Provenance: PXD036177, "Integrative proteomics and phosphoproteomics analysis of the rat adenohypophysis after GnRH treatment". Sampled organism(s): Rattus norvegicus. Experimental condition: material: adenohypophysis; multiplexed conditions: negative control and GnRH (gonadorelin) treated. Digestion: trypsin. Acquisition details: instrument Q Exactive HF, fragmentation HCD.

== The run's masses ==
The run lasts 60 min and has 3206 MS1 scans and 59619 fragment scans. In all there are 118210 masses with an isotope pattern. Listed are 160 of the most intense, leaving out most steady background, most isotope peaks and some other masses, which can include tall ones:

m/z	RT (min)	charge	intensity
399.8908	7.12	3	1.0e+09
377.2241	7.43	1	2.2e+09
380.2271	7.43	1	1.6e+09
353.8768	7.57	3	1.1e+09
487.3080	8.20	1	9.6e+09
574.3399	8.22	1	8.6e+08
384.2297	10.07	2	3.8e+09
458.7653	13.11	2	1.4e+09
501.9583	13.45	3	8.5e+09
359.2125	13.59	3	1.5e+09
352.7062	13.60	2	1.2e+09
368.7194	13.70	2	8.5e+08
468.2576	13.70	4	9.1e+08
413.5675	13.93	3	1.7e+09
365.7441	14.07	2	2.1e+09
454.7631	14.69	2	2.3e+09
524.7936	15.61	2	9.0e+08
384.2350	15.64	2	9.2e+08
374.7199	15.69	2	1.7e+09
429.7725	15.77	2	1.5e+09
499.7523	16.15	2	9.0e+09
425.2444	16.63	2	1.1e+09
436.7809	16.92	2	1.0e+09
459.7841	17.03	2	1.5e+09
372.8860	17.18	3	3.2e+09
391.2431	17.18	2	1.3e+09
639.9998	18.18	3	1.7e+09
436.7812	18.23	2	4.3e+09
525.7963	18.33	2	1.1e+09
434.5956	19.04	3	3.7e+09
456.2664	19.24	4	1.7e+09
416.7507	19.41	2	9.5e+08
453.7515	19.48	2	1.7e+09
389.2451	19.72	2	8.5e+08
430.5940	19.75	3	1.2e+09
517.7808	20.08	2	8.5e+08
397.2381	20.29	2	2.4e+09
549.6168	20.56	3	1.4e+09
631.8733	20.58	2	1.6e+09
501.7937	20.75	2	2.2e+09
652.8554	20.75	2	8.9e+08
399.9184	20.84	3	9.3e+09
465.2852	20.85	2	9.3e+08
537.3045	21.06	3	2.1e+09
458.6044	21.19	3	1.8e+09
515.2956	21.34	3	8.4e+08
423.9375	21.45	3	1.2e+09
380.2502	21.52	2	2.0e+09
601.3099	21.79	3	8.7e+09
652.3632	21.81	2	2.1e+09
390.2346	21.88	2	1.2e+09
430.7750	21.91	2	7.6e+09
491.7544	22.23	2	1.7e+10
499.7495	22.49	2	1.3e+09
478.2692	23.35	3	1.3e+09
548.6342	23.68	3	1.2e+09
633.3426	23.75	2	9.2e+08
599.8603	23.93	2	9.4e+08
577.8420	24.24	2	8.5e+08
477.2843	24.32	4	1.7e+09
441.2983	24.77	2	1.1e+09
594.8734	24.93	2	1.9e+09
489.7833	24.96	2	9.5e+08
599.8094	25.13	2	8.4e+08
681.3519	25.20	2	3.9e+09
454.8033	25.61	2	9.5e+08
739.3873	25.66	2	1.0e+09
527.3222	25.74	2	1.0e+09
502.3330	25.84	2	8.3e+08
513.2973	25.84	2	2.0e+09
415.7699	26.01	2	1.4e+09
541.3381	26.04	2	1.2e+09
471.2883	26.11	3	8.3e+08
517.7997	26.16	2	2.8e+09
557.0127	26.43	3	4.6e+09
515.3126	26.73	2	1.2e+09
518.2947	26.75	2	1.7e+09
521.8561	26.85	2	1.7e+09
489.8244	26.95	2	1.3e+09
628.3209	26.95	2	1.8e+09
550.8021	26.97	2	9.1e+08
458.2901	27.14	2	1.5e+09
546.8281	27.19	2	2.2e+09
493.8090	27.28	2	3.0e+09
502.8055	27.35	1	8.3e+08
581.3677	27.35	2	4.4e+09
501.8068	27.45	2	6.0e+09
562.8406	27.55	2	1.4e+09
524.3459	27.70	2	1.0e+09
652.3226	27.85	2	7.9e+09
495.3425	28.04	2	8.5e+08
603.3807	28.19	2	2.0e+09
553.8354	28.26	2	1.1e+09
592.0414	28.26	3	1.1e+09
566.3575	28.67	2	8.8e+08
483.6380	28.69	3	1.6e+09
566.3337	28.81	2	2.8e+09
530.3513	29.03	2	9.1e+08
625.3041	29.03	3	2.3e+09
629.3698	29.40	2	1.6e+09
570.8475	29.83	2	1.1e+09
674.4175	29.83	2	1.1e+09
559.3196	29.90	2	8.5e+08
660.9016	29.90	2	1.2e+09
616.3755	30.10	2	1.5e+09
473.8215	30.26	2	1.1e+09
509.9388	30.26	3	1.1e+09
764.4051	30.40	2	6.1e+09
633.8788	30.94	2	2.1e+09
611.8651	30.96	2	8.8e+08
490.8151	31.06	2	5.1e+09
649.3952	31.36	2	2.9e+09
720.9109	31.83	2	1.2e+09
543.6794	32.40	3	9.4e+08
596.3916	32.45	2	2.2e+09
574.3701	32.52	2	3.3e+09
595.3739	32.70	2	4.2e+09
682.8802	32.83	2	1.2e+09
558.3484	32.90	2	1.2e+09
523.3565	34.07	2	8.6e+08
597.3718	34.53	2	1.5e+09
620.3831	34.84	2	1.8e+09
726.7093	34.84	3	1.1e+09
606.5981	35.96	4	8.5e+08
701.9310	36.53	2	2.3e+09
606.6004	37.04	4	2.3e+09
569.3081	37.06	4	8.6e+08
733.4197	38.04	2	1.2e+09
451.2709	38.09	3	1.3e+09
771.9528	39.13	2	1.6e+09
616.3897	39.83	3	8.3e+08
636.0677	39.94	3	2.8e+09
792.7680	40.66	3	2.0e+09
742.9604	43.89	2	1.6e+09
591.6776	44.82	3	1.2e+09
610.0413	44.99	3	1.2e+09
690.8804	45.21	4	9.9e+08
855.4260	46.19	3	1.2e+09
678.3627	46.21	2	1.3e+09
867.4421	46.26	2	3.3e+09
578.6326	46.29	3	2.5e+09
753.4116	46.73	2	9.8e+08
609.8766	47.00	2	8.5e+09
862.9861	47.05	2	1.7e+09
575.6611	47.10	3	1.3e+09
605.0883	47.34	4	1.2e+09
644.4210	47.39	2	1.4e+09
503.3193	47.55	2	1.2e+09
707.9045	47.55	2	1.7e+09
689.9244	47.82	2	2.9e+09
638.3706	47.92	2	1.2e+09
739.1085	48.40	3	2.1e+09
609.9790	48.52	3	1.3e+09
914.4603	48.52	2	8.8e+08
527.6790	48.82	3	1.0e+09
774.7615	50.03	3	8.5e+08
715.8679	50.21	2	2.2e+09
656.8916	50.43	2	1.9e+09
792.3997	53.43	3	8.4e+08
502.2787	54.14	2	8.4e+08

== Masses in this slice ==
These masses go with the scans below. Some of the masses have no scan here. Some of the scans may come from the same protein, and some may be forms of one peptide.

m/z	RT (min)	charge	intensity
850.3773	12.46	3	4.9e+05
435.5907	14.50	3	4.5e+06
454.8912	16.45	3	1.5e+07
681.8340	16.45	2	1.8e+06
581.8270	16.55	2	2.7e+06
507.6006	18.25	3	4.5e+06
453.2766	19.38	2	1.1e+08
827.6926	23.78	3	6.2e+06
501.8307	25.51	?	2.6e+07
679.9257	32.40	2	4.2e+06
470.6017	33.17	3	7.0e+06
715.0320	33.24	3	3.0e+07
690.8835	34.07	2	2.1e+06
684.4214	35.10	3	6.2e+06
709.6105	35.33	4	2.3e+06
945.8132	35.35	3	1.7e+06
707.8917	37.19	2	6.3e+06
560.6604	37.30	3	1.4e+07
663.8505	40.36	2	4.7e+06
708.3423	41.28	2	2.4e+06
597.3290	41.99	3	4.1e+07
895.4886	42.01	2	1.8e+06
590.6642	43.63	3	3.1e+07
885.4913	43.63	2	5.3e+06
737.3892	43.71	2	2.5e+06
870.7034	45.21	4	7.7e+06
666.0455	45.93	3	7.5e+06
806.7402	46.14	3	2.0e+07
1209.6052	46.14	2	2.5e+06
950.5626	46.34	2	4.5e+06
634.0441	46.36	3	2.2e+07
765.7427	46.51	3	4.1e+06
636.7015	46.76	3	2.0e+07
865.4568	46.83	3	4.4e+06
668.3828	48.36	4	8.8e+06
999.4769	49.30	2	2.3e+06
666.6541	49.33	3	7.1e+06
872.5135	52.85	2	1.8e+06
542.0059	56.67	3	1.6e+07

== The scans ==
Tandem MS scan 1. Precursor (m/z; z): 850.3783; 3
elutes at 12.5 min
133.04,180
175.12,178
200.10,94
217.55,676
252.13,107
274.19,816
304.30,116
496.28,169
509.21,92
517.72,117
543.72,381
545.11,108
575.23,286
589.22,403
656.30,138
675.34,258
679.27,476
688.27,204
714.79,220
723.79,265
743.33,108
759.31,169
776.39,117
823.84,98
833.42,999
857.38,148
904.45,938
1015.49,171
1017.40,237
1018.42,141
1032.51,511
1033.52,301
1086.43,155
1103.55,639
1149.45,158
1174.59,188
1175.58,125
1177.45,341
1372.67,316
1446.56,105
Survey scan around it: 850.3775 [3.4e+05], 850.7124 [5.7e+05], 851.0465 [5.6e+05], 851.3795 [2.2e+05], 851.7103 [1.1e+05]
First choice: [+229.1629]-EHC[+57.0215]SGGC[+57.0215]C[+57.0215]PTAAQAGTGQTDVR (confidence 99%)
From: Tenascin XB (Tnxb, A0A8I6AJ44)
Peak assignments: [(833.42, "y8"), (904.45, "y9"), (274.19, "y2"), (1103.55, "y11"), (1032.51, "y10"), (679.27, "b10-18(2+)"), (589.22, "b8(2+)"), (1177.45, "b8"), (1372.67, "y14"), (723.79, "b11(2+)"), (675.34, "y6"), (1017.40, "b7"), (714.79, "b11-18(2+)"), (688.27, "b10(2+)"), (1174.59, "y12"), (133.04, "Imm-C(cam)"), (175.12, "y1"), (1015.49, "y10-17"), (496.28, "b2"), (759.31, "b12(2+)"), (1149.45, "a8"), (857.38, "b6"), (1018.42, "y20-18(2+)"), (656.30, "b3"), (776.39, "y7"), (743.33, "b4"), (1446.56, "b11"), (200.10, "AQ internal"), (509.21, "b7(2+)")]

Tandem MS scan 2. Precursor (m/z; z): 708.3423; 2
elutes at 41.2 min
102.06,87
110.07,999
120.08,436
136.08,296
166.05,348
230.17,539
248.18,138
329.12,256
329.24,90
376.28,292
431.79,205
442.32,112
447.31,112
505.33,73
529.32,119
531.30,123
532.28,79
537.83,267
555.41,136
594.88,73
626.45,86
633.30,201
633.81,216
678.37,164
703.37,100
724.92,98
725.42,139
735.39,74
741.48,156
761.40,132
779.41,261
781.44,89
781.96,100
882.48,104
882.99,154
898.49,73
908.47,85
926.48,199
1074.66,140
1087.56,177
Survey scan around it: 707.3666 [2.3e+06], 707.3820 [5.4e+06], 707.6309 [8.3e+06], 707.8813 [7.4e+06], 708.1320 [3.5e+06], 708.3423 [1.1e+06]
First choice: [+229.1629]-VIIADC[+57.0215]GEYM[+15.9949] (confidence 99%)
From: Peptidyl-prolyl cis-trans isomerase E (Ppie, A0ABK0M019)
Peak assignments: [(230.17, "tag ion"), (166.05, "y1"), (136.08, "Imm-Y"), (329.12, "y2"), (1087.56, "b8"), (741.48, "b5"), (555.41, "b3"), (442.32, "b2"), (329.24, "b1"), (102.06, "Imm-E"), (626.45, "b4")]

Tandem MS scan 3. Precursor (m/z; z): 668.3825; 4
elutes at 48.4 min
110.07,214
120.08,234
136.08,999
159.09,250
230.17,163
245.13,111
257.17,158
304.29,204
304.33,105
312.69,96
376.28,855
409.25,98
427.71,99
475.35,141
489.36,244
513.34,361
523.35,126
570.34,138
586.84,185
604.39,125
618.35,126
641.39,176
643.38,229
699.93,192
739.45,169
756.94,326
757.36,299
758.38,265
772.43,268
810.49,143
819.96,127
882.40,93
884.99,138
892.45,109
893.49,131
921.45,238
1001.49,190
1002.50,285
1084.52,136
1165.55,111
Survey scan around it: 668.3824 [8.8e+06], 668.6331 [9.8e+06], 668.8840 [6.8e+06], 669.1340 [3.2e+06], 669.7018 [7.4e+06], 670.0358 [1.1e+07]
First choice: [+229.1629]-K[+229.1629]NDIENILNWSIMQHK[+229.1629] (confidence 99%)
From: Aconitase 1 (Aco1, A0A8I5ZLC2)
Peak assignments: [(376.28, "y1"), (513.34, "y2"), (756.94, "b9(2+)"), (772.43, "y4"), (159.09, "Imm-W"), (643.38, "b7(2+)"), (110.07, "Imm-H"), (699.93, "b8(2+)"), (586.84, "b6(2+)"), (641.39, "y3"), (230.17, "tag ion"), (257.17, "y2(2+)"), (884.99, "b11-17(2+)"), (893.49, "b11(2+)"), (312.69, "y3-17(2+)")]

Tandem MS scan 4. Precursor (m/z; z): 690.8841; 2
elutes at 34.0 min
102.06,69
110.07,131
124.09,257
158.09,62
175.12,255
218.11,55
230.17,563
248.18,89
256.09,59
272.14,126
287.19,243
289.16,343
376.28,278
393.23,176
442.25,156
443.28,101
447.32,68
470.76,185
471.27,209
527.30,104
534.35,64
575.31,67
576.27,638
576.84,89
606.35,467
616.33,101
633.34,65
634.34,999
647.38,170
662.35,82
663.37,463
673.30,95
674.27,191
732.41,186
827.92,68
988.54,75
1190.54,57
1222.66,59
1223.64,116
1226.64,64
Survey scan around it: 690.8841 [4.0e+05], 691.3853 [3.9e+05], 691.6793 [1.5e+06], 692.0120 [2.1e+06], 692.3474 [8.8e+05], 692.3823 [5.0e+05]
First choice: [+229.1629]-YFGSYSAK[+229.1629] (confidence 90%)
From: Immunoglobulin superfamily member 3 (Igsf3, A0A8I6AJX2)
Peak assignments: [(230.17, "tag ion"), (376.28, "y1"), (393.23, "b1"), (988.54, "y7"), (447.32, "y2"), (534.35, "y3")]

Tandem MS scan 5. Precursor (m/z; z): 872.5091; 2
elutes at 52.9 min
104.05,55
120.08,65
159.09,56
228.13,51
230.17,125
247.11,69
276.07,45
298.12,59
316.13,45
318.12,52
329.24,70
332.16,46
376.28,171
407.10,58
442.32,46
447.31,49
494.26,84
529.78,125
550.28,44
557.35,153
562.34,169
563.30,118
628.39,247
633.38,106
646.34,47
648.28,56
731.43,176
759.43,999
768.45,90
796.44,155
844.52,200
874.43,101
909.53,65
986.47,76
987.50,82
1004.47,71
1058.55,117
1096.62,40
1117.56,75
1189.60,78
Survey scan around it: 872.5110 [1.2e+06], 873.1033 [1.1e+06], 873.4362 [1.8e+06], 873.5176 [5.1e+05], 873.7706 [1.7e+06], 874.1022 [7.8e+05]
First choice: [+229.1629]-GPFDSFVILYK[+229.1629] (confidence 60%)
From: Tenascin XB (Tnxb, A0A8I6AJ44), if the peptide is right
Peak assignments: [(376.28, "y1"), (230.17, "tag ion"), (120.08, "Imm-F"), (646.34, "b4")]

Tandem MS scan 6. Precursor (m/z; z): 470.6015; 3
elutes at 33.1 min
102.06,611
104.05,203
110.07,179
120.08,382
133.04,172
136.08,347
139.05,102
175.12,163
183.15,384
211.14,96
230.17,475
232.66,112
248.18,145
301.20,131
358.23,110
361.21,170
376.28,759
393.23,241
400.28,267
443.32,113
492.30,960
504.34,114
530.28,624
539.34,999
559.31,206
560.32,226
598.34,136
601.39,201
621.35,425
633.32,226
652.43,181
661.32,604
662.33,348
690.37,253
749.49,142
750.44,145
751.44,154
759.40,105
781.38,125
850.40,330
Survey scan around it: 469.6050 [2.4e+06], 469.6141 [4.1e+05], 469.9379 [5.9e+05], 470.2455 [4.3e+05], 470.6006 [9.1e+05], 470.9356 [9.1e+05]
First choice: [+229.1629]-NEGMPIYK[+229.1629] (confidence 99%)
From: DnaJ (Hsp40) homolog, subfamily A, member 4 (Dnaja4, Q4QR73)
Peak assignments: [(539.34, "y2"), (376.28, "y1"), (530.28, "b3"), (102.06, "Imm-E"), (661.32, "b4"), (230.17, "tag ion"), (136.08, "Imm-Y"), (633.32, "a4"), (104.05, "Imm-M"), (652.43, "y3"), (749.49, "y4")]

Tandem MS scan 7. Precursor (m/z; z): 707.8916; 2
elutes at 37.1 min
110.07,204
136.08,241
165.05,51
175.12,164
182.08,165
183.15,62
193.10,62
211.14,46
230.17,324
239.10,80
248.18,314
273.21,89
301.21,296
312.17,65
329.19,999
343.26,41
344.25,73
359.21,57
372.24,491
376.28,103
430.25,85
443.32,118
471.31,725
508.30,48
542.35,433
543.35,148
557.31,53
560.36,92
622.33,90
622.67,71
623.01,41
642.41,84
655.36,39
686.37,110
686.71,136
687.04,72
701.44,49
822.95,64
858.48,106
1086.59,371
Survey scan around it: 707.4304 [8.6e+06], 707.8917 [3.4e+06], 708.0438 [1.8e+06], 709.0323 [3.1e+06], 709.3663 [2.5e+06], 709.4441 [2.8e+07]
First choice: [+229.1629]-EAIVTDLDPGR (confidence 99%)
From: Tenascin XB (Tnxb, A0A8I6AJ44)
Peak assignments: [(329.19, "y3"), (1086.59, "b8"), (230.17, "tag ion"), (175.12, "y1"), (858.48, "b6"), (430.25, "b2"), (642.41, "b4"), (312.17, "y3-17"), (359.21, "b1"), (557.31, "y5")]

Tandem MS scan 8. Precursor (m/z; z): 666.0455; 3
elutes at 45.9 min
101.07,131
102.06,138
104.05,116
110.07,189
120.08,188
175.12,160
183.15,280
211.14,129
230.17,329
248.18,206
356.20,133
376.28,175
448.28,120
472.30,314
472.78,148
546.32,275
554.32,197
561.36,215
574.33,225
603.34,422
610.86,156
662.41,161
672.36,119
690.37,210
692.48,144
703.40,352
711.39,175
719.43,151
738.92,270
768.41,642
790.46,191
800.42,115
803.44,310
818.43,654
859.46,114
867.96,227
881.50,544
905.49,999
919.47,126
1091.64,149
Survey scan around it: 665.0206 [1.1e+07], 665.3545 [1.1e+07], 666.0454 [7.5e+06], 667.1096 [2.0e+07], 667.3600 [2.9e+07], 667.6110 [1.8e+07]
First choice: [+229.1629]-AFLTGADPILGHQLSAR (confidence 99%)
From: Similar to RIKEN cDNA 1110055N21 (Predicted) (Ints5, A6HZX2)
Peak assignments: [(905.49, "b7"), (768.41, "y7"), (881.50, "y8"), (230.17, "tag ion"), (183.15, "PI-28 internal"), (546.32, "y10(2+)"), (574.33, "y5"), (561.36, "b3"), (110.07, "Imm-H"), (120.08, "Imm-F"), (711.39, "y6"), (662.41, "b4"), (175.12, "y1"), (719.43, "b5"), (1091.64, "y10"), (356.20, "y6(2+)"), (101.07, "Imm-Q"), (211.14, "PI internal"), (448.28, "b2")]

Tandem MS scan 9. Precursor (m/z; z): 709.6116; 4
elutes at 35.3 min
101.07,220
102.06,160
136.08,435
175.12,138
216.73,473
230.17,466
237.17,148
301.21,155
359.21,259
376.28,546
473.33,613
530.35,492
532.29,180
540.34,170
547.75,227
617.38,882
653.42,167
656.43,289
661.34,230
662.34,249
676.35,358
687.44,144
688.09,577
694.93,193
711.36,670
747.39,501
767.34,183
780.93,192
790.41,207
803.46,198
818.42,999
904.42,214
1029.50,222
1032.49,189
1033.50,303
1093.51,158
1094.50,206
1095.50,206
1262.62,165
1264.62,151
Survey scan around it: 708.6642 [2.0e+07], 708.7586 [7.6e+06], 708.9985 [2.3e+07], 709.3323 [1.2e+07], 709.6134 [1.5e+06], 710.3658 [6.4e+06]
First choice: [+229.1629]-EPGYAAPGAGNQNQPGMYSVSGPK[+229.1629] (confidence 90%)
From: Lipoma-preferred partner homolog (Lpp, Q5XI07)
Peak assignments: [(818.42, "b6"), (617.38, "y4"), (473.33, "y2"), (376.28, "y1"), (747.39, "b5"), (530.35, "y3"), (230.17, "tag ion"), (136.08, "Imm-Y"), (676.35, "b4"), (359.21, "b1"), (101.07, "Imm-Q"), (102.06, "Imm-E"), (237.17, "y2(2+)")]

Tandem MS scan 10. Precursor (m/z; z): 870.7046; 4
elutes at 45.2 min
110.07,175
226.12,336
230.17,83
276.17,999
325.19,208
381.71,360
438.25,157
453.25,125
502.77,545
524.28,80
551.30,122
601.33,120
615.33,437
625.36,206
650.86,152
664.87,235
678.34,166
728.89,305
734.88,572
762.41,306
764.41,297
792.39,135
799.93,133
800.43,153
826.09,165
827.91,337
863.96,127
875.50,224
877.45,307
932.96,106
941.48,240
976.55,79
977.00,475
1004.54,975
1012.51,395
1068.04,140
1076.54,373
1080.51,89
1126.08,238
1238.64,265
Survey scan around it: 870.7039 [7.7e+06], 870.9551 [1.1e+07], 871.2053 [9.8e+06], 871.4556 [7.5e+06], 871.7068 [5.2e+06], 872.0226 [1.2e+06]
First choice: [+229.1629]-FTFHLEPQVQAAQVADIPAASQRPEQDTR (confidence 99%)
From: Coiled-coil domain-containing protein 22 (Ccdc22, P86182)
Peak assignments: [(276.17, "y2"), (1004.54, "b6"), (734.88, "y13(2+)"), (502.77, "b6(2+)"), (977.00, "y18(2+)"), (615.33, "b8(2+)"), (1012.51, "y19(2+)"), (1076.54, "y20(2+)"), (381.71, "b4(2+)"), (827.91, "y15(2+)"), (226.12, "PQ internal"), (877.45, "y16(2+)"), (762.41, "b4"), (728.89, "b10(2+)"), (764.41, "b11(2+)"), (1238.64, "y23(2+)"), (941.48, "y17(2+)"), (1126.08, "y21(2+)"), (664.87, "b9(2+)"), (875.50, "b5"), (325.19, "PQV internal"), (625.36, "b3"), (110.07, "Imm-H"), (678.34, "y12(2+)"), (826.09, "y23(3+)"), (438.25, "b5(2+)"), (800.43, "b12(2+)+i"), (1068.04, "y20-17(2+)"), (792.39, "y14(2+)"), (799.93, "b12(2+)"), (863.96, "b13(2+)"), (453.25, "PQVQ internal"), (551.30, "b7(2+)"), (932.96, "y17-17(2+)"), (230.17, "tag ion"), (524.28, "PQVQA internal"), (976.55, "a6")]

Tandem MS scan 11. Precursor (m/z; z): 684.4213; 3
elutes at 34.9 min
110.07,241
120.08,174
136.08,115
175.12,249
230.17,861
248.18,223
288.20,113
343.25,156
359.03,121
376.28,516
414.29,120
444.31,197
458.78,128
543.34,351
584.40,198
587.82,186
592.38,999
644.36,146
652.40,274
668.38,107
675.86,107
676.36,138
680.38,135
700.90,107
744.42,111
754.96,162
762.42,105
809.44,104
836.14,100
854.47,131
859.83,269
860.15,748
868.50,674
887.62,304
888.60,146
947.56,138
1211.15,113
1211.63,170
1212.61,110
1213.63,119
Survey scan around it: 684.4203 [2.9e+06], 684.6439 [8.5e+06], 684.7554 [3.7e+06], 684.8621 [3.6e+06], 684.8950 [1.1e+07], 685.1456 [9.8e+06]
First choice: [+229.1629]-LAEPLDPAQPGK[+229.1629]K[+229.1629] (confidence 99%)
From: Aconitase 1 (Aco1, A0A8I5ZLC2)
Peak assignments: [(592.38, "y7(2+)"), (230.17, "tag ion"), (868.50, "b6"), (376.28, "y1"), (543.34, "b3"), (887.62, "y4"), (444.31, "y4(2+)"), (754.96, "y10(2+)"), (343.25, "b1"), (947.56, "b7-18"), (414.29, "b2")]

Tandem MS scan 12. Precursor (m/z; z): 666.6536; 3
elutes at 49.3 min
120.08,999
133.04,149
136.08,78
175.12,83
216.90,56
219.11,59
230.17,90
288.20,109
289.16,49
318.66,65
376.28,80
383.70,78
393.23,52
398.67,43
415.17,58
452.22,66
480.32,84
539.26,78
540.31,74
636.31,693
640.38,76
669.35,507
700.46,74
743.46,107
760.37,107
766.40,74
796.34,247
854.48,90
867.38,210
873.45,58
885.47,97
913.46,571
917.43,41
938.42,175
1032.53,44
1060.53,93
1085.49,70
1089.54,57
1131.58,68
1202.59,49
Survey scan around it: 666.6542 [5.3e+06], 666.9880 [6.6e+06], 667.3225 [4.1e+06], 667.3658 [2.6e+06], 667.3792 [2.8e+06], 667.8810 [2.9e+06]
First choice: [+229.1629]-YFEPFFAAC[+57.0215]PSYGGR (confidence 99%)
From: Lipoma-preferred partner homolog (Lpp, Q5XI07)
Peak assignments: [(120.08, "Imm-F"), (636.31, "y6"), (913.46, "b5"), (669.35, "b3"), (796.34, "y7"), (867.38, "y8"), (938.42, "y9"), (133.04, "Imm-C(cam)"), (885.47, "a5"), (1060.53, "b6"), (230.17, "tag ion"), (175.12, "y1"), (136.08, "Imm-Y"), (539.26, "y5"), (766.40, "b4"), (540.31, "b2"), (1085.49, "y10"), (1131.58, "b7"), (452.22, "y4"), (318.66, "y6(2+)"), (219.11, "FA internal"), (393.23, "b1"), (289.16, "y3"), (398.67, "y7(2+)")]

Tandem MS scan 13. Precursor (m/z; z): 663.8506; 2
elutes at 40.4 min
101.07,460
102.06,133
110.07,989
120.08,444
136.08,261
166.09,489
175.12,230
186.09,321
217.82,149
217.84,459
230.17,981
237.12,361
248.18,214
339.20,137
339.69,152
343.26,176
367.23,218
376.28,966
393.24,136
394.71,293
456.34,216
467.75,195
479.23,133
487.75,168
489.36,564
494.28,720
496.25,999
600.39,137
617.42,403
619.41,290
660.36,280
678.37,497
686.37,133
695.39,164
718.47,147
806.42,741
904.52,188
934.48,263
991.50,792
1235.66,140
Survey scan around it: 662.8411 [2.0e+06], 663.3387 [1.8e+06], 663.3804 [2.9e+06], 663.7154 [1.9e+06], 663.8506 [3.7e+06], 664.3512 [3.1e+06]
First choice: [+229.1629]-YTPSQQGVAF (confidence 99%)
From: SNW domain-containing protein 1 (Snw1, D4A8G7)
Peak assignments: [(230.17, "tag ion"), (991.50, "b7"), (806.42, "b5"), (494.28, "b2"), (678.37, "b4"), (166.09, "y1"), (101.07, "Imm-Q"), (120.08, "Imm-F"), (237.12, "y2"), (660.36, "b4-18"), (934.48, "b6"), (136.08, "Imm-Y"), (393.24, "b1")]

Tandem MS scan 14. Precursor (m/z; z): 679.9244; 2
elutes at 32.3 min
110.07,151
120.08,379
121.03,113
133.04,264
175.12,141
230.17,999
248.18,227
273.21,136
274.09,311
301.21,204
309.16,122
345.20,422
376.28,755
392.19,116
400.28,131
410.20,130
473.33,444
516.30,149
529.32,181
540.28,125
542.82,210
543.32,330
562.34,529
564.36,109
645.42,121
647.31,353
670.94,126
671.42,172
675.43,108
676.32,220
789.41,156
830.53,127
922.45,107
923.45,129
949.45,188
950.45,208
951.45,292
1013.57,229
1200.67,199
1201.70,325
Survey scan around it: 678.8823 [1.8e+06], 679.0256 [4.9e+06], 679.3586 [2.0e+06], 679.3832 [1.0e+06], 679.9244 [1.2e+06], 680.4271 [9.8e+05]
First choice: [+229.1629]-AVEAGLNVK[+229.1629] (confidence 95%)
From: Aconitase 1 (Aco1, A0A8I5ZLC2)
Peak assignments: [(230.17, "tag ion"), (376.28, "y1"), (301.21, "b1"), (529.32, "b3"), (273.21, "a1"), (400.28, "b2"), (830.53, "y6")]

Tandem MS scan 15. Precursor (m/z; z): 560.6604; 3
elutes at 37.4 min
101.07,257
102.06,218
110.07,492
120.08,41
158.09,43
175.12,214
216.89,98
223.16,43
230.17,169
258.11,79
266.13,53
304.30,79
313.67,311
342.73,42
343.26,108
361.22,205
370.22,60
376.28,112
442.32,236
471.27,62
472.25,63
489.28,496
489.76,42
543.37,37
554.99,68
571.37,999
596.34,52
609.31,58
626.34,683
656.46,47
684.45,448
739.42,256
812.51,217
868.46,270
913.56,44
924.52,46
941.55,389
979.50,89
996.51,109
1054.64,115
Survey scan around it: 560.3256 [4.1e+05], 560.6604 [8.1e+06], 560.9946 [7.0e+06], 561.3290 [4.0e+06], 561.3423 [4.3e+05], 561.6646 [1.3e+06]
First choice: [+229.1629]-LVEIQELHQSVR (confidence 99%)
From: Coiled-coil domain-containing protein 22 (Ccdc22, P86182)
Peak assignments: [(571.37, "b3"), (626.34, "y5"), (489.28, "y4"), (110.07, "Imm-H"), (684.45, "b4"), (941.55, "b6"), (313.67, "y5(2+)"), (868.46, "y7"), (101.07, "Imm-Q"), (739.42, "y6"), (442.32, "b2"), (102.06, "Imm-E"), (812.51, "b5"), (175.12, "y1"), (361.22, "y3"), (230.17, "tag ion"), (1054.64, "b7"), (996.51, "y8"), (343.26, "b1"), (979.50, "y8-17"), (258.11, "QE internal"), (554.99, "parent-17(3+)"), (472.25, "y4-17"), (471.27, "y4-18"), (370.22, "y6(2+)"), (609.31, "y5-17"), (266.13, "HQ internal"), (656.46, "a4"), (924.52, "b6-17"), (913.56, "a6"), (158.09, "y1-17"), (489.76, "y8-18(2+)"), (543.37, "a3")]

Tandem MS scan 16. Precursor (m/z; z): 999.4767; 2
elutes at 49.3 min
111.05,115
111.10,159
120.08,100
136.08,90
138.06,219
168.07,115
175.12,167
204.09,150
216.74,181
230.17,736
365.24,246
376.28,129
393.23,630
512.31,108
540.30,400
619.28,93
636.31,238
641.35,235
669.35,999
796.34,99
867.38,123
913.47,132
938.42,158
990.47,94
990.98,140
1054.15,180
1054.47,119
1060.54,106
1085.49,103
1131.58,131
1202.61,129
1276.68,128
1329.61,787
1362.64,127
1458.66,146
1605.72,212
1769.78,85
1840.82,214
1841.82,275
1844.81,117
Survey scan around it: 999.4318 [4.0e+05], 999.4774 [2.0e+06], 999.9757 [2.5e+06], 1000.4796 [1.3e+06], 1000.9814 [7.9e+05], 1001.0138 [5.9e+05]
The same neutral mass as scan 12, in a different charge state and at about the same time. Recurring here: that scan's b6, b7, y1, y6, y7, y8, y9 and y10.
First choice: [+229.1629]-YFEPFFAAC[+57.0215]PSYGGR (confidence 99%)
From: Lipoma-preferred partner homolog (Lpp, Q5XI07)
Peak assignments: [(669.35, "b3"), (1329.61, "y12"), (230.17, "tag ion"), (393.23, "b1"), (540.30, "b2"), (365.24, "a1"), (636.31, "y6"), (641.35, "a3"), (1605.72, "y14"), (175.12, "y1"), (938.42, "y9"), (1458.66, "y13"), (990.98, "parent-18(2+)+i"), (913.47, "b5"), (1131.58, "b7"), (1202.61, "b8"), (1362.64, "b9"), (867.38, "y8"), (512.31, "a2"), (1060.54, "b6"), (1085.49, "y10"), (120.08, "Imm-F"), (796.34, "y7"), (990.47, "parent-18(2+)"), (619.28, "y6-17"), (136.08, "Imm-Y")]

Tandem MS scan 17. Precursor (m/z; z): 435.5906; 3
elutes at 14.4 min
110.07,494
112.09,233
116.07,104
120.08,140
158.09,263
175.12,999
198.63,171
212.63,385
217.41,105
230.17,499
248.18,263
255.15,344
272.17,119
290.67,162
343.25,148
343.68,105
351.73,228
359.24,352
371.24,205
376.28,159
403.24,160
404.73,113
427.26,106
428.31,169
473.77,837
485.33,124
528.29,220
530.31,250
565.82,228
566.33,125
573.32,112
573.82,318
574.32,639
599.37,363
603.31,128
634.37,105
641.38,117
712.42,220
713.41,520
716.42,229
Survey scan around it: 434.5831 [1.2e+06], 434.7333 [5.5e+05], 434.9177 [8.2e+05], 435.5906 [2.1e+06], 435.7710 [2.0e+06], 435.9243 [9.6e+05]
First choice: [+229.1629]-K[+229.1629]DEDIAR (confidence 90%)
From: Coiled-coil domain-containing protein 50 (Ccdc50, Q810U0)
Peak assignments: [(175.12, "y1"), (473.77, "b4(2+)"), (230.17, "tag ion"), (359.24, "y3"), (158.09, "y1-17"), (530.31, "b5(2+)"), (112.09, "Imm-R-17"), (351.73, "b2(2+)"), (565.82, "b6(2+)"), (603.31, "y5")]

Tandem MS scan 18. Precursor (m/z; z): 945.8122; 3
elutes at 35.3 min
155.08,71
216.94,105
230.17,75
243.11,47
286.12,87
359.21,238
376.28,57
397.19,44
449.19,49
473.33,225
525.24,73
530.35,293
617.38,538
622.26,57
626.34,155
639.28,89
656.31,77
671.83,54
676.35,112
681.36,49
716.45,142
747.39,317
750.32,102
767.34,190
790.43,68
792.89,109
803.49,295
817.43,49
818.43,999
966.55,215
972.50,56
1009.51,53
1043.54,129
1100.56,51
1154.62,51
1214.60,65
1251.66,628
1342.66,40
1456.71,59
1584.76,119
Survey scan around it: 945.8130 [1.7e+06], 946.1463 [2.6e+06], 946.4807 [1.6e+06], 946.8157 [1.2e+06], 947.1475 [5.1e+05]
The same neutral mass as scan 9, in a different charge state and at about the same time. Shared peaks include scan 9's b1, b4, b5, b6, y1, y2, y3 and y4.
First choice: [+229.1629]-EPGYAAPGAGNQNQPGMYSVSGPK[+229.1629] (confidence 99%)
From: Lipoma-preferred partner homolog (Lpp, Q5XI07)
Peak assignments: [(818.43, "b6"), (1251.66, "y10"), (617.38, "y4"), (747.39, "b5"), (803.49, "y6"), (530.35, "y3"), (359.21, "b1"), (473.33, "y2"), (966.55, "y7"), (626.34, "y10(2+)"), (716.45, "y5"), (1043.54, "b9"), (1584.76, "b14"), (676.35, "b4"), (286.12, "PGM internal"), (230.17, "tag ion"), (525.24, "PGAGNQ internal"), (155.08, "PG internal"), (790.43, "a6"), (1214.60, "b11"), (1456.71, "b13"), (376.28, "y1"), (972.50, "b8"), (1009.51, "y18(2+)"), (1154.62, "y9"), (1100.56, "b10"), (449.19, "PGMY internal"), (681.36, "y11-18(2+)"), (243.11, "NQ internal"), (1342.66, "b12")]

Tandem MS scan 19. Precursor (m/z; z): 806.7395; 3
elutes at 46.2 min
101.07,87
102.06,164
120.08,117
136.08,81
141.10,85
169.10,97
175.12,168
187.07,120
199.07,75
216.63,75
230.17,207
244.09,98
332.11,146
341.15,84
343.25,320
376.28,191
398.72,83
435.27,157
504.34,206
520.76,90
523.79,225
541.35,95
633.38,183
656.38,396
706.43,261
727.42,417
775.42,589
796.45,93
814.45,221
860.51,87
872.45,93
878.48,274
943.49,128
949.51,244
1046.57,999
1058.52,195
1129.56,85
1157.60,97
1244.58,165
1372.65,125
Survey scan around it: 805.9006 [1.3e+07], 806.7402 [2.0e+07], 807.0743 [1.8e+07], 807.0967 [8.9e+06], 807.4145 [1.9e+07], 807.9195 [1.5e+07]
First choice: [+229.1629]-LPTDASEDADQPAGDSAIFLR (confidence 99%)
From: Coiled-coil domain-containing protein 22 (Ccdc22, P86182)
Peak assignments: [(1046.57, "y10"), (727.42, "b5"), (656.38, "b4"), (343.25, "b1"), (878.48, "y8"), (706.43, "y6"), (949.51, "y9"), (523.79, "y10(2+)"), (814.45, "b6"), (230.17, "tag ion"), (1058.52, "b8"), (175.12, "y1"), (1244.58, "b10"), (102.06, "Imm-E"), (435.27, "y3"), (332.11, "SED internal"), (943.49, "b7"), (1372.65, "b11"), (187.07, "DA internal"), (120.08, "Imm-F"), (244.09, "DQ internal"), (169.10, "PA internal"), (1157.60, "y11-17"), (541.35, "b3"), (796.45, "b6-18"), (101.07, "Imm-Q"), (141.10, "PA-28 internal"), (1129.56, "b9"), (341.15, "DQP internal")]
Apparently also in the isolation window: [+229.1629]-LPSSEEEESLDINIEGAK[+229.1629] (3+, m/z 806.76): y1 376.28, y3 504.34, y4 633.38, y6 860.51, b6 872.45

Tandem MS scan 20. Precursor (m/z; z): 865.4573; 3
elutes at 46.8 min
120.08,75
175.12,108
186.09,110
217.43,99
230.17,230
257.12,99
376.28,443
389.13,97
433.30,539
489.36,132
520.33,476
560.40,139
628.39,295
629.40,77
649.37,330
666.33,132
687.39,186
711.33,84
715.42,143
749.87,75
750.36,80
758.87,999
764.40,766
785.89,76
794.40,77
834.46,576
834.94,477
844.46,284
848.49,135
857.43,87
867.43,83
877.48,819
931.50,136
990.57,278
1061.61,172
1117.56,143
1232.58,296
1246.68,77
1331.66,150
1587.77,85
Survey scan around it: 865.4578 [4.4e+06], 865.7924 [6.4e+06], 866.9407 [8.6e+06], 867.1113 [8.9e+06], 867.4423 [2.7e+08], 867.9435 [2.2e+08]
First choice: [+229.1629]-ESQIFPPTTGGAEAMC[+57.0215]QALK[+229.1629] (confidence 90%)
From: Cytosolic Fe-S cluster assembly factor NUBP1 (Nubp1, Q5I0L4)
Peak assignments: [(834.46, "b5"), (376.28, "y1"), (230.17, "tag ion"), (687.39, "b4"), (560.40, "y3"), (931.50, "b6"), (848.49, "y5"), (489.36, "y2"), (120.08, "Imm-F")]

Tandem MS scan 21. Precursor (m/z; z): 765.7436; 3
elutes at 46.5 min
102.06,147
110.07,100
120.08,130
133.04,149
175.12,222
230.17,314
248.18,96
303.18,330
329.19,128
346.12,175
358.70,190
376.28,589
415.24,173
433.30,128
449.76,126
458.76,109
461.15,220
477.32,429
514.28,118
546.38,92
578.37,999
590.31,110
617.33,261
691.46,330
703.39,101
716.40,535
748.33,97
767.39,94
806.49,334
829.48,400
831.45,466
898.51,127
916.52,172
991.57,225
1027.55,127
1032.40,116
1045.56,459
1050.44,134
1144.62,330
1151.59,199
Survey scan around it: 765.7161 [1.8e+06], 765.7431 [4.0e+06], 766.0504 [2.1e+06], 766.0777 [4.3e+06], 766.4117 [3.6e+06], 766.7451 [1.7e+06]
First choice: [+229.1629]-C[+57.0215]INVLSEVC[+57.0215]GQDITTK[+229.1629] (confidence 99%)
From: Protein phosphatase 2 scaffold subunit A alpha (Ppp2r1a, A0ABK0M661)
Peak assignments: [(578.37, "y3"), (376.28, "y1"), (716.40, "b4"), (1045.56, "b7"), (477.32, "y2"), (829.48, "b5"), (806.49, "y5"), (691.46, "y4"), (1144.62, "b8"), (230.17, "tag ion"), (617.33, "b3"), (991.57, "y7"), (461.15, "C[+57.0215]GQD internal"), (1151.59, "y8"), (346.12, "C[+57.0215]GQ internal"), (916.52, "b6"), (133.04, "Imm-C(cam)"), (102.06, "Imm-E"), (898.51, "b6-18"), (1027.55, "b7-18")]

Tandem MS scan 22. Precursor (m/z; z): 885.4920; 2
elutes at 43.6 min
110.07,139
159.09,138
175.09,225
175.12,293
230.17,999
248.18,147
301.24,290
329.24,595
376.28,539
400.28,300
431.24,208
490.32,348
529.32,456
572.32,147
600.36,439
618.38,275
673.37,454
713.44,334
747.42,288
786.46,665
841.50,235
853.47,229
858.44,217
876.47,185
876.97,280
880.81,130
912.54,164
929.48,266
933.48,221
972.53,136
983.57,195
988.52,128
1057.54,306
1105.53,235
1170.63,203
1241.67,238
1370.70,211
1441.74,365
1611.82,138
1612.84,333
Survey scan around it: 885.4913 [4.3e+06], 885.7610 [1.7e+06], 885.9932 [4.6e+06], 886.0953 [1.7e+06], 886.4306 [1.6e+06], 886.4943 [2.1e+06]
First choice: [+229.1629]-VAEAIQAAVQEQQR (confidence 99%)
From: Coiled-coil domain-containing protein 91 (Ccdc91, Q6AY97)
Peak assignments: [(230.17, "tag ion"), (329.24, "b1"), (529.32, "b3"), (600.36, "b4"), (1441.74, "y13"), (713.44, "b5"), (1057.54, "y9"), (400.28, "b2"), (175.12, "y1"), (301.24, "a1"), (876.97, "parent-17(2+)"), (929.48, "y8"), (1241.67, "y11"), (841.50, "b6"), (858.44, "y7"), (1370.70, "y12"), (431.24, "y3"), (1170.63, "y10"), (983.57, "b8"), (912.54, "b7")]
Apparently also in the isolation window: [+229.1629]-DNLTLWTSDM[+15.9949]QGDGEEQNK[+229.1629] (3+, m/z 885.76): y1 376.28, y2 490.32, b3 572.32, y3 618.38, b4 673.37, y4 747.42, b5 786.46, y6 933.48, b6 972.53, y8 1105.53

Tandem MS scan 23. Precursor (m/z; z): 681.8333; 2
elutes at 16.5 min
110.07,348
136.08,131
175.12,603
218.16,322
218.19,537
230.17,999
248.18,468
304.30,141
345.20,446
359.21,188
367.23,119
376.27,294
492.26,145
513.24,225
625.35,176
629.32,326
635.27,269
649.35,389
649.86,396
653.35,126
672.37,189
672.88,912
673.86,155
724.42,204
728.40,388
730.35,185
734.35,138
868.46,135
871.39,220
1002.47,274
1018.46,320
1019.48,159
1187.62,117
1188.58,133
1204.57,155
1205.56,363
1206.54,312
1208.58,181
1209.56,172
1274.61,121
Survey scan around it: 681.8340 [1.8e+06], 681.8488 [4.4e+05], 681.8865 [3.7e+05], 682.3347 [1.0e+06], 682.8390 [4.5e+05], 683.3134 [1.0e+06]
First choice: [+229.1629]-DFHVHC[+57.0215]YR (confidence 99%)
From: Lipoma-preferred partner homolog (Lpp, Q5XI07)
Peak assignments: [(230.17, "tag ion"), (175.12, "y1"), (345.20, "b1"), (728.40, "b4"), (110.07, "Imm-H"), (629.32, "b3"), (1018.46, "y7"), (635.27, "y4"), (513.24, "b6(2+)"), (871.39, "y6"), (492.26, "b2"), (734.35, "y5"), (136.08, "Imm-Y")]

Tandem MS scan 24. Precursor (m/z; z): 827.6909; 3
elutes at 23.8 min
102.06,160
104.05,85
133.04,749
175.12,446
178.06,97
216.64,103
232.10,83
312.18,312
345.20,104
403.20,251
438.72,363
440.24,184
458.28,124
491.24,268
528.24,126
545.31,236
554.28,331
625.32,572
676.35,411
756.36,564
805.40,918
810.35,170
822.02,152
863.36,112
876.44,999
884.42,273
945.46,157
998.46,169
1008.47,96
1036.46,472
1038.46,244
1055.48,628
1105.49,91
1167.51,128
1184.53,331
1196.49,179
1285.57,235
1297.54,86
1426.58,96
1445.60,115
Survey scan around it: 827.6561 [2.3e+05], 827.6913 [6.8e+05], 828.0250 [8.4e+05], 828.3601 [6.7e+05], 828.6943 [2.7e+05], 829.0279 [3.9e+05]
First choice: [+229.1629]-DISMEAC[+57.0215]C[+57.0215]TEGNQMANQHR (confidence 99%)
From: Fibulin-1 (Fbln1, D3ZQ25)
Peak assignments: [(876.44, "b6"), (805.40, "b5"), (133.04, "Imm-C(cam)"), (1055.48, "y9"), (625.32, "y5"), (756.36, "y6"), (1036.46, "b7"), (175.12, "y1"), (676.35, "b4"), (1184.53, "y10"), (554.28, "y4"), (312.18, "y2"), (884.42, "y7"), (1038.46, "y9-17"), (545.31, "b3"), (1285.57, "y11"), (440.24, "y3"), (1196.49, "b8"), (998.46, "y8"), (102.06, "Imm-E"), (822.02, "parent-17(3+)"), (1167.51, "y10-17"), (528.24, "y9(2+)"), (458.28, "b2"), (1445.60, "y12"), (345.20, "b1"), (1008.47, "a7"), (1426.58, "b10"), (1297.54, "b9"), (104.05, "Imm-M")]

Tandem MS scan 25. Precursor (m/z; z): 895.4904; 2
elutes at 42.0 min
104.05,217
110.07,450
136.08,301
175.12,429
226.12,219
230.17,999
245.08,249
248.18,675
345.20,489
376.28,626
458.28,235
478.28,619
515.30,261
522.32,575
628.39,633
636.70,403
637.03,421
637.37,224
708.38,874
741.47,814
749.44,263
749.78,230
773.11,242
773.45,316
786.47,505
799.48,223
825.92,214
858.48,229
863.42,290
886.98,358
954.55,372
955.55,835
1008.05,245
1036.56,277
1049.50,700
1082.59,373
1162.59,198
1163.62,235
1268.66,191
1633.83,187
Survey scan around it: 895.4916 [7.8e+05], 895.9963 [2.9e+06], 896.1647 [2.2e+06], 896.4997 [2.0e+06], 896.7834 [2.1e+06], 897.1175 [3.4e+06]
First choice: [+229.1629]-DLGLLPEDGEPHLR (confidence 99%)
From: KIAA0319 like (Kiaa0319l, A0A8I6APE1)
Peak assignments: [(230.17, "tag ion"), (708.38, "y6"), (741.47, "b5"), (1049.50, "y9"), (628.39, "b4"), (522.32, "y4"), (345.20, "b1"), (110.07, "Imm-H"), (175.12, "y1"), (1082.59, "b8"), (886.98, "parent-17(2+)"), (515.30, "b3"), (245.08, "ED internal"), (458.28, "b2"), (1162.59, "y10"), (1268.66, "b10")]

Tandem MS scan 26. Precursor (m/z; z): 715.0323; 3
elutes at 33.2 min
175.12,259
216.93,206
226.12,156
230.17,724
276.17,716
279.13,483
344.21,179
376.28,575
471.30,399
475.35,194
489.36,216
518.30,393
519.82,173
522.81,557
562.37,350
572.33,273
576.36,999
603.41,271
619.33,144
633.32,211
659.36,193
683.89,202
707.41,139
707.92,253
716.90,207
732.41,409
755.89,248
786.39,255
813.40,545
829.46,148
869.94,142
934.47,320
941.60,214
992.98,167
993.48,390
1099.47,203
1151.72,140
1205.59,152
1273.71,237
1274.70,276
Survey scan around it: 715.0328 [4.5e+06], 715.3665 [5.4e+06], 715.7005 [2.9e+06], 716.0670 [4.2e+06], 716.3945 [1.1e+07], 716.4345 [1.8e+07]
First choice: [+229.1629]-NLDK[+229.1629]DMYGDDLETR (confidence 99%)
From: SNW domain-containing protein 1 (Snw1, D4A8G7)
Peak assignments: [(230.17, "tag ion"), (276.17, "y2"), (522.81, "b5(2+)"), (813.40, "b10(2+)"), (518.30, "y4"), (934.47, "b12(2+)"), (572.33, "b3"), (175.12, "y1"), (786.39, "y11(2+)"), (755.89, "b9(2+)"), (633.32, "y5"), (1099.47, "y9"), (344.21, "b1"), (869.94, "b11(2+)")]

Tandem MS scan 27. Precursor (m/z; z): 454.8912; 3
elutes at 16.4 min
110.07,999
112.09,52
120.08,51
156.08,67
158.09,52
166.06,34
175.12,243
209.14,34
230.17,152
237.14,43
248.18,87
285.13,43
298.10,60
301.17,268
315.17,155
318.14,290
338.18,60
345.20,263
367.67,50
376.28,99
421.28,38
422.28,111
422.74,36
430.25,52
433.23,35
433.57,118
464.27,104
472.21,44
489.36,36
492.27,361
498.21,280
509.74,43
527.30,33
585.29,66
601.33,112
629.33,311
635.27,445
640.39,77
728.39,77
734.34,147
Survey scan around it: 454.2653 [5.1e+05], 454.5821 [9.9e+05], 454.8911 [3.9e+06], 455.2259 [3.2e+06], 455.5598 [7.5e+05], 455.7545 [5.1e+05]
The same neutral mass as scan 23, at another charge and at about the same time. Recurring here: scan 23's b1, b2, b3, b4, y1, y4 and y5.
First choice: [+229.1629]-DFHVHC[+57.0215]YR (confidence 99%)
From: Lipoma-preferred partner homolog (Lpp, Q5XI07)
Peak assignments: [(110.07, "Imm-H"), (635.27, "y4"), (492.27, "b2"), (629.33, "b3"), (318.14, "y4(2+)"), (498.21, "y3"), (345.20, "b1"), (175.12, "y1"), (315.17, "b3(2+)"), (230.17, "tag ion"), (734.34, "y5"), (601.33, "a3"), (464.27, "a2"), (728.39, "b4"), (298.10, "HC[+57.0215] internal"), (338.18, "y2"), (158.09, "y1-17"), (112.09, "Imm-R-17"), (120.08, "Imm-F"), (367.67, "y5(2+)"), (237.14, "HV internal"), (285.13, "FH internal"), (509.74, "y7(2+)"), (433.23, "b5(2+)"), (209.14, "HV-28 internal")]
Apparently also in the isolation window: [+229.1629]-AEPLHLC[+57.0215]HR (3+, m/z 454.58): b2 430.25, y3 472.21, b3 527.30, y4 585.29, b4 640.39

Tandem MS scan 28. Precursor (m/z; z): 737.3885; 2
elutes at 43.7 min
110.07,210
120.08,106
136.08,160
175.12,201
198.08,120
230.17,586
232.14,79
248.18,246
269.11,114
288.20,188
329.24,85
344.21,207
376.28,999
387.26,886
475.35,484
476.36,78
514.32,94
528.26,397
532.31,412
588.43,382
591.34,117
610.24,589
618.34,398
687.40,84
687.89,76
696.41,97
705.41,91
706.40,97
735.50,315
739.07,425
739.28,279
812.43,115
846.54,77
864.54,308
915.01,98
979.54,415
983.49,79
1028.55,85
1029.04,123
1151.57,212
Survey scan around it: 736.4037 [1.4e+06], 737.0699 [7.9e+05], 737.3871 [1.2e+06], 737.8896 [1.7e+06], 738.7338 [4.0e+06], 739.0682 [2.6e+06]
First choice: [+229.1629]-NC[+47.9847]DEFLVK[+229.1629] (confidence 90%)
From: Aconitase 1 (Aco1, A0A8I5ZLC2)
Peak assignments: [(376.28, "y1"), (610.24, "b3"), (230.17, "tag ion"), (475.35, "y2"), (588.43, "y3"), (735.50, "y4"), (864.54, "y5"), (739.28, "b4"), (344.21, "b1"), (120.08, "Imm-F"), (846.54, "y5-18")]

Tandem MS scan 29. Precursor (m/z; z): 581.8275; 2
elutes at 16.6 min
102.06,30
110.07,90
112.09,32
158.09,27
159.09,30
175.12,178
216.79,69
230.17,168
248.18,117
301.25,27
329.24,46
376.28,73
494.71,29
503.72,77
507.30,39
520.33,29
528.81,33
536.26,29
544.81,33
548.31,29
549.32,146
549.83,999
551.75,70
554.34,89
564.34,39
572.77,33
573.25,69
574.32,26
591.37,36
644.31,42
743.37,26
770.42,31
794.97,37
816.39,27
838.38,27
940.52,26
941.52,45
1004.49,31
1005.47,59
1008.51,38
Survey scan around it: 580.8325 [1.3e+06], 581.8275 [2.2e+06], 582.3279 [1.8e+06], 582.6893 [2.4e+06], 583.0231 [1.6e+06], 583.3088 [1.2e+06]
First choice: [+229.1629]-VVEM[+15.9949]QGVR (confidence 65%)
From: KIAA0319 like (Kiaa0319l, A0A8I6APE1), if the peptide is right
Peak assignments: [(549.83, "parent-64(2+)"), (175.12, "y1"), (230.17, "tag ion"), (329.24, "b1"), (112.09, "Imm-R-17"), (770.42, "y7-64"), (102.06, "Imm-E"), (301.25, "a1"), (816.39, "y7-18"), (158.09, "y1-17")]

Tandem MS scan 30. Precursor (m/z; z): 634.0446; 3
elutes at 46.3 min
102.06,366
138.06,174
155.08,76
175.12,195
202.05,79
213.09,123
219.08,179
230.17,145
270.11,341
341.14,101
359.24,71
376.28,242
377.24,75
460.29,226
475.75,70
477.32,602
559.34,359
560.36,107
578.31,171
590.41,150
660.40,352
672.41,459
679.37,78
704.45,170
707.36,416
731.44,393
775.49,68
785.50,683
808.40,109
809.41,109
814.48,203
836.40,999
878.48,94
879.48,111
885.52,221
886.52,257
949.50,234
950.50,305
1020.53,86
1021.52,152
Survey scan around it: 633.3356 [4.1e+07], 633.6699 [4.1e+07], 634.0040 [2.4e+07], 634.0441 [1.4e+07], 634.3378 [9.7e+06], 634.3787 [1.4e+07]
First choice: [+229.1629]-TVELLPDGAANLTK[+229.1629] (confidence 99%)
From: Coiled-coil domain-containing protein 22 (Ccdc22, P86182)
Peak assignments: [(785.50, "b5"), (477.32, "y2"), (672.41, "b4"), (102.06, "Imm-E"), (270.11, "PDG internal"), (886.52, "y7-17"), (376.28, "y1"), (704.45, "y4"), (590.41, "y3"), (230.17, "tag ion"), (341.14, "PDGA internal"), (775.49, "y5")]
Apparently also in the isolation window: [+229.1629]-FSNEEIAM[+15.9949]ATVTALR (3+, m/z 633.34): y1 175.12, y3 359.24, y4 460.29, y6 660.40, b4 707.36, y7 731.44, b5 836.40, y8 878.48, b7 1020.53

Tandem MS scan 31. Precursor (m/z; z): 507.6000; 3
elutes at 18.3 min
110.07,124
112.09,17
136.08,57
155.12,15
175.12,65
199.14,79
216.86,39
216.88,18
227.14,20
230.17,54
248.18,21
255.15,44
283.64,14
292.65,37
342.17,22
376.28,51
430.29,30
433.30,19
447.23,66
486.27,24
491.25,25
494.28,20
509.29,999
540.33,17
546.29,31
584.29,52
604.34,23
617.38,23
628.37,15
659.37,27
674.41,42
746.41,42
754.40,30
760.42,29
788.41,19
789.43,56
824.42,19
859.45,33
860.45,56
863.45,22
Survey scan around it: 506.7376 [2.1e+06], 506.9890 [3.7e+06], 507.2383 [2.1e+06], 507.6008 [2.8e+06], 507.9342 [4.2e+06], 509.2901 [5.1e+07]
First choice: [+229.1629]-M[+15.9949]NLYGIHSGQR (confidence 99%)
From: Tenascin XB (Tnxb, A0A8I6AJ44)
Peak assignments: [(110.07, "Imm-H"), (447.23, "y4"), (175.12, "y1"), (136.08, "Imm-Y"), (230.17, "tag ion"), (584.29, "y5"), (292.65, "y5(2+)"), (754.40, "y7"), (760.42, "b5-64"), (491.25, "b2"), (486.27, "parent-64(3+)"), (604.34, "b3"), (824.42, "b5"), (112.09, "Imm-R-17"), (540.33, "b3-64"), (283.64, "y5-18(2+)")]

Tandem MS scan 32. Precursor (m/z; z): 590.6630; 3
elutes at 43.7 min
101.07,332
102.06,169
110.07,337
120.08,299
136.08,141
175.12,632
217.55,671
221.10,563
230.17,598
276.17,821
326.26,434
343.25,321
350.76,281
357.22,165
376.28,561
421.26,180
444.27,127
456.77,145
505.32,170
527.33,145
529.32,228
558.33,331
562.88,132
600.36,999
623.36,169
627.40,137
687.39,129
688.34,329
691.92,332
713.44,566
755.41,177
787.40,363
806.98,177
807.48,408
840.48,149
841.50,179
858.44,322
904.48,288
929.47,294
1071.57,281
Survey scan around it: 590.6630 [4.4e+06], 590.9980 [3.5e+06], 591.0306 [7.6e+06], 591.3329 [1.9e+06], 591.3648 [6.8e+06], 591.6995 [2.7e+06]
Same neutral mass as scan 22, in a different charge state and at about the same time. Recurring here: scan 22's b3, b4, b5, b6, y1, y7 and y8.
First choice: [+229.1629]-VAEAIQAAVQEQQR (confidence 99%)
From: Coiled-coil domain-containing protein 91 (Ccdc91, Q6AY97)
Peak assignments: [(600.36, "b4"), (175.12, "y1"), (230.17, "tag ion"), (713.44, "b5"), (787.40, "y6"), (101.07, "Imm-Q"), (688.34, "y5"), (858.44, "y7"), (929.47, "y8"), (529.32, "b3"), (841.50, "b6"), (102.06, "Imm-E")]

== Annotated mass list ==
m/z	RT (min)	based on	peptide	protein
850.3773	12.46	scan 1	[+229.1629]-EHC[+57.0215]SGGC[+57.0215]C[+57.0215]PTAAQAGTGQTDVR	Tnxb
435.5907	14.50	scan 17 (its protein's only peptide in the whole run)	[+229.1629]-K[+229.1629]DEDIAR	Ccdc50 (rests on one peptide)
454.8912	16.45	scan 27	[+229.1629]-DFHVHC[+57.0215]YR	Lpp
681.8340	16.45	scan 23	[+229.1629]-DFHVHC[+57.0215]YR	Lpp
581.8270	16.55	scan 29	[+229.1629]-VVEM[+15.9949]QGVR (uncertain)	KIAA0319 like (A0A8I6APE1), if the peptide is right
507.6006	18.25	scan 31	[+229.1629]-M[+15.9949]NLYGIHSGQR	Tnxb
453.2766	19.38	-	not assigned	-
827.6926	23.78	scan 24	[+229.1629]-DISMEAC[+57.0215]C[+57.0215]TEGNQMANQHR	Fbln1
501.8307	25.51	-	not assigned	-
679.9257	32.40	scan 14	[+229.1629]-AVEAGLNVK[+229.1629]	Aco1
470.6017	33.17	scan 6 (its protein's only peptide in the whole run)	[+229.1629]-NEGMPIYK[+229.1629]	Dnaja4 (rests on one peptide)
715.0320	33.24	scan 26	[+229.1629]-NLDK[+229.1629]DMYGDDLETR	Snw1
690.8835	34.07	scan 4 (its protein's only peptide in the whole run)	[+229.1629]-YFGSYSAK[+229.1629]	Igsf3 (rests on one peptide)
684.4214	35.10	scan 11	[+229.1629]-LAEPLDPAQPGK[+229.1629]K[+229.1629]	Aco1
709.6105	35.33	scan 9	[+229.1629]-EPGYAAPGAGNQNQPGMYSVSGPK[+229.1629]	Lpp
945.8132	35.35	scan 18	[+229.1629]-EPGYAAPGAGNQNQPGMYSVSGPK[+229.1629]	Lpp
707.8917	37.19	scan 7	[+229.1629]-EAIVTDLDPGR	Tnxb
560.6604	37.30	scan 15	[+229.1629]-LVEIQELHQSVR	Ccdc22
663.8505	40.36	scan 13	[+229.1629]-YTPSQQGVAF	Snw1
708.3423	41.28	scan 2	[+229.1629]-VIIADC[+57.0215]GEYM[+15.9949]	Ppie
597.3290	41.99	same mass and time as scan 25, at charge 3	[+229.1629]-DLGLLPEDGEPHLR	KIAA0319 like (A0A8I6APE1)
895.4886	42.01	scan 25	[+229.1629]-DLGLLPEDGEPHLR	KIAA0319 like (A0A8I6APE1)
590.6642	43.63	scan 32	[+229.1629]-VAEAIQAAVQEQQR	Ccdc91
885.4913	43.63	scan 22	[+229.1629]-VAEAIQAAVQEQQR	Ccdc91
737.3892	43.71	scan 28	[+229.1629]-NC[+47.9847]DEFLVK[+229.1629]	Aco1
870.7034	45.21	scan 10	[+229.1629]-FTFHLEPQVQAAQVADIPAASQRPEQDTR	Ccdc22
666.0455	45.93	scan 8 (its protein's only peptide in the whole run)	[+229.1629]-AFLTGADPILGHQLSAR	Ints5 (rests on one peptide)
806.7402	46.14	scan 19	[+229.1629]-LPTDASEDADQPAGDSAIFLR	Ccdc22
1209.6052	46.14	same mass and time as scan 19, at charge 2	[+229.1629]-LPTDASEDADQPAGDSAIFLR	Ccdc22
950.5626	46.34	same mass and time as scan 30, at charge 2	[+229.1629]-TVELLPDGAANLTK[+229.1629]	Ccdc22
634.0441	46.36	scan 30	[+229.1629]-TVELLPDGAANLTK[+229.1629]	Ccdc22
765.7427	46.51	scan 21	[+229.1629]-C[+57.0215]INVLSEVC[+57.0215]GQDITTK[+229.1629]	Ppp2r1a
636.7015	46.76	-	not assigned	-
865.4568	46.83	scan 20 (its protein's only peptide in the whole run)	[+229.1629]-ESQIFPPTTGGAEAMC[+57.0215]QALK[+229.1629]	Nubp1 (rests on one peptide)
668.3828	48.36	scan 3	[+229.1629]-K[+229.1629]NDIENILNWSIMQHK[+229.1629]	Aco1
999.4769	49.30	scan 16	[+229.1629]-YFEPFFAAC[+57.0215]PSYGGR	Lpp
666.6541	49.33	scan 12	[+229.1629]-YFEPFFAAC[+57.0215]PSYGGR	Lpp
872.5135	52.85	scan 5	[+229.1629]-GPFDSFVILYK[+229.1629] (uncertain)	Tnxb, if the peptide is right
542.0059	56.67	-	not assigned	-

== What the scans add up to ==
- Scans 1, 7 and 31: 3 peptides of Tenascin XB (Tnxb, A0A8I6AJ44). These scans cover residues 108-129, 1662-1672 and 2929-2939 of its 4433 residues. Scan 5 may belong here too.
- Scans 3, 11, 14 and 28: 4 peptides of Aconitase 1 (Aco1, A0A8I5ZLC2). These scans cover residues 8-20, 49-72 and 456-464 of its 889 residues.
- Scans 9, 12, 16, 18, 23 and 27: 3 peptides of Lipoma-preferred partner homolog (Lpp, Q5XI07). These scans cover residues 293-307, 326-349 and 581-588 of its 632 residues.
- Scans 10, 15, 19 and 30: 4 peptides of Coiled-coil domain-containing protein 22 (Ccdc22, P86182). These scans cover residues 108-128, 299-327, 389-402 and 450-461 of its 627 residues.
- Scans 13 and 26: 2 peptides of SNW domain-containing protein 1 (Snw1, D4A8G7). These scans cover residues 237-246 and 511-524 of its 594 residues.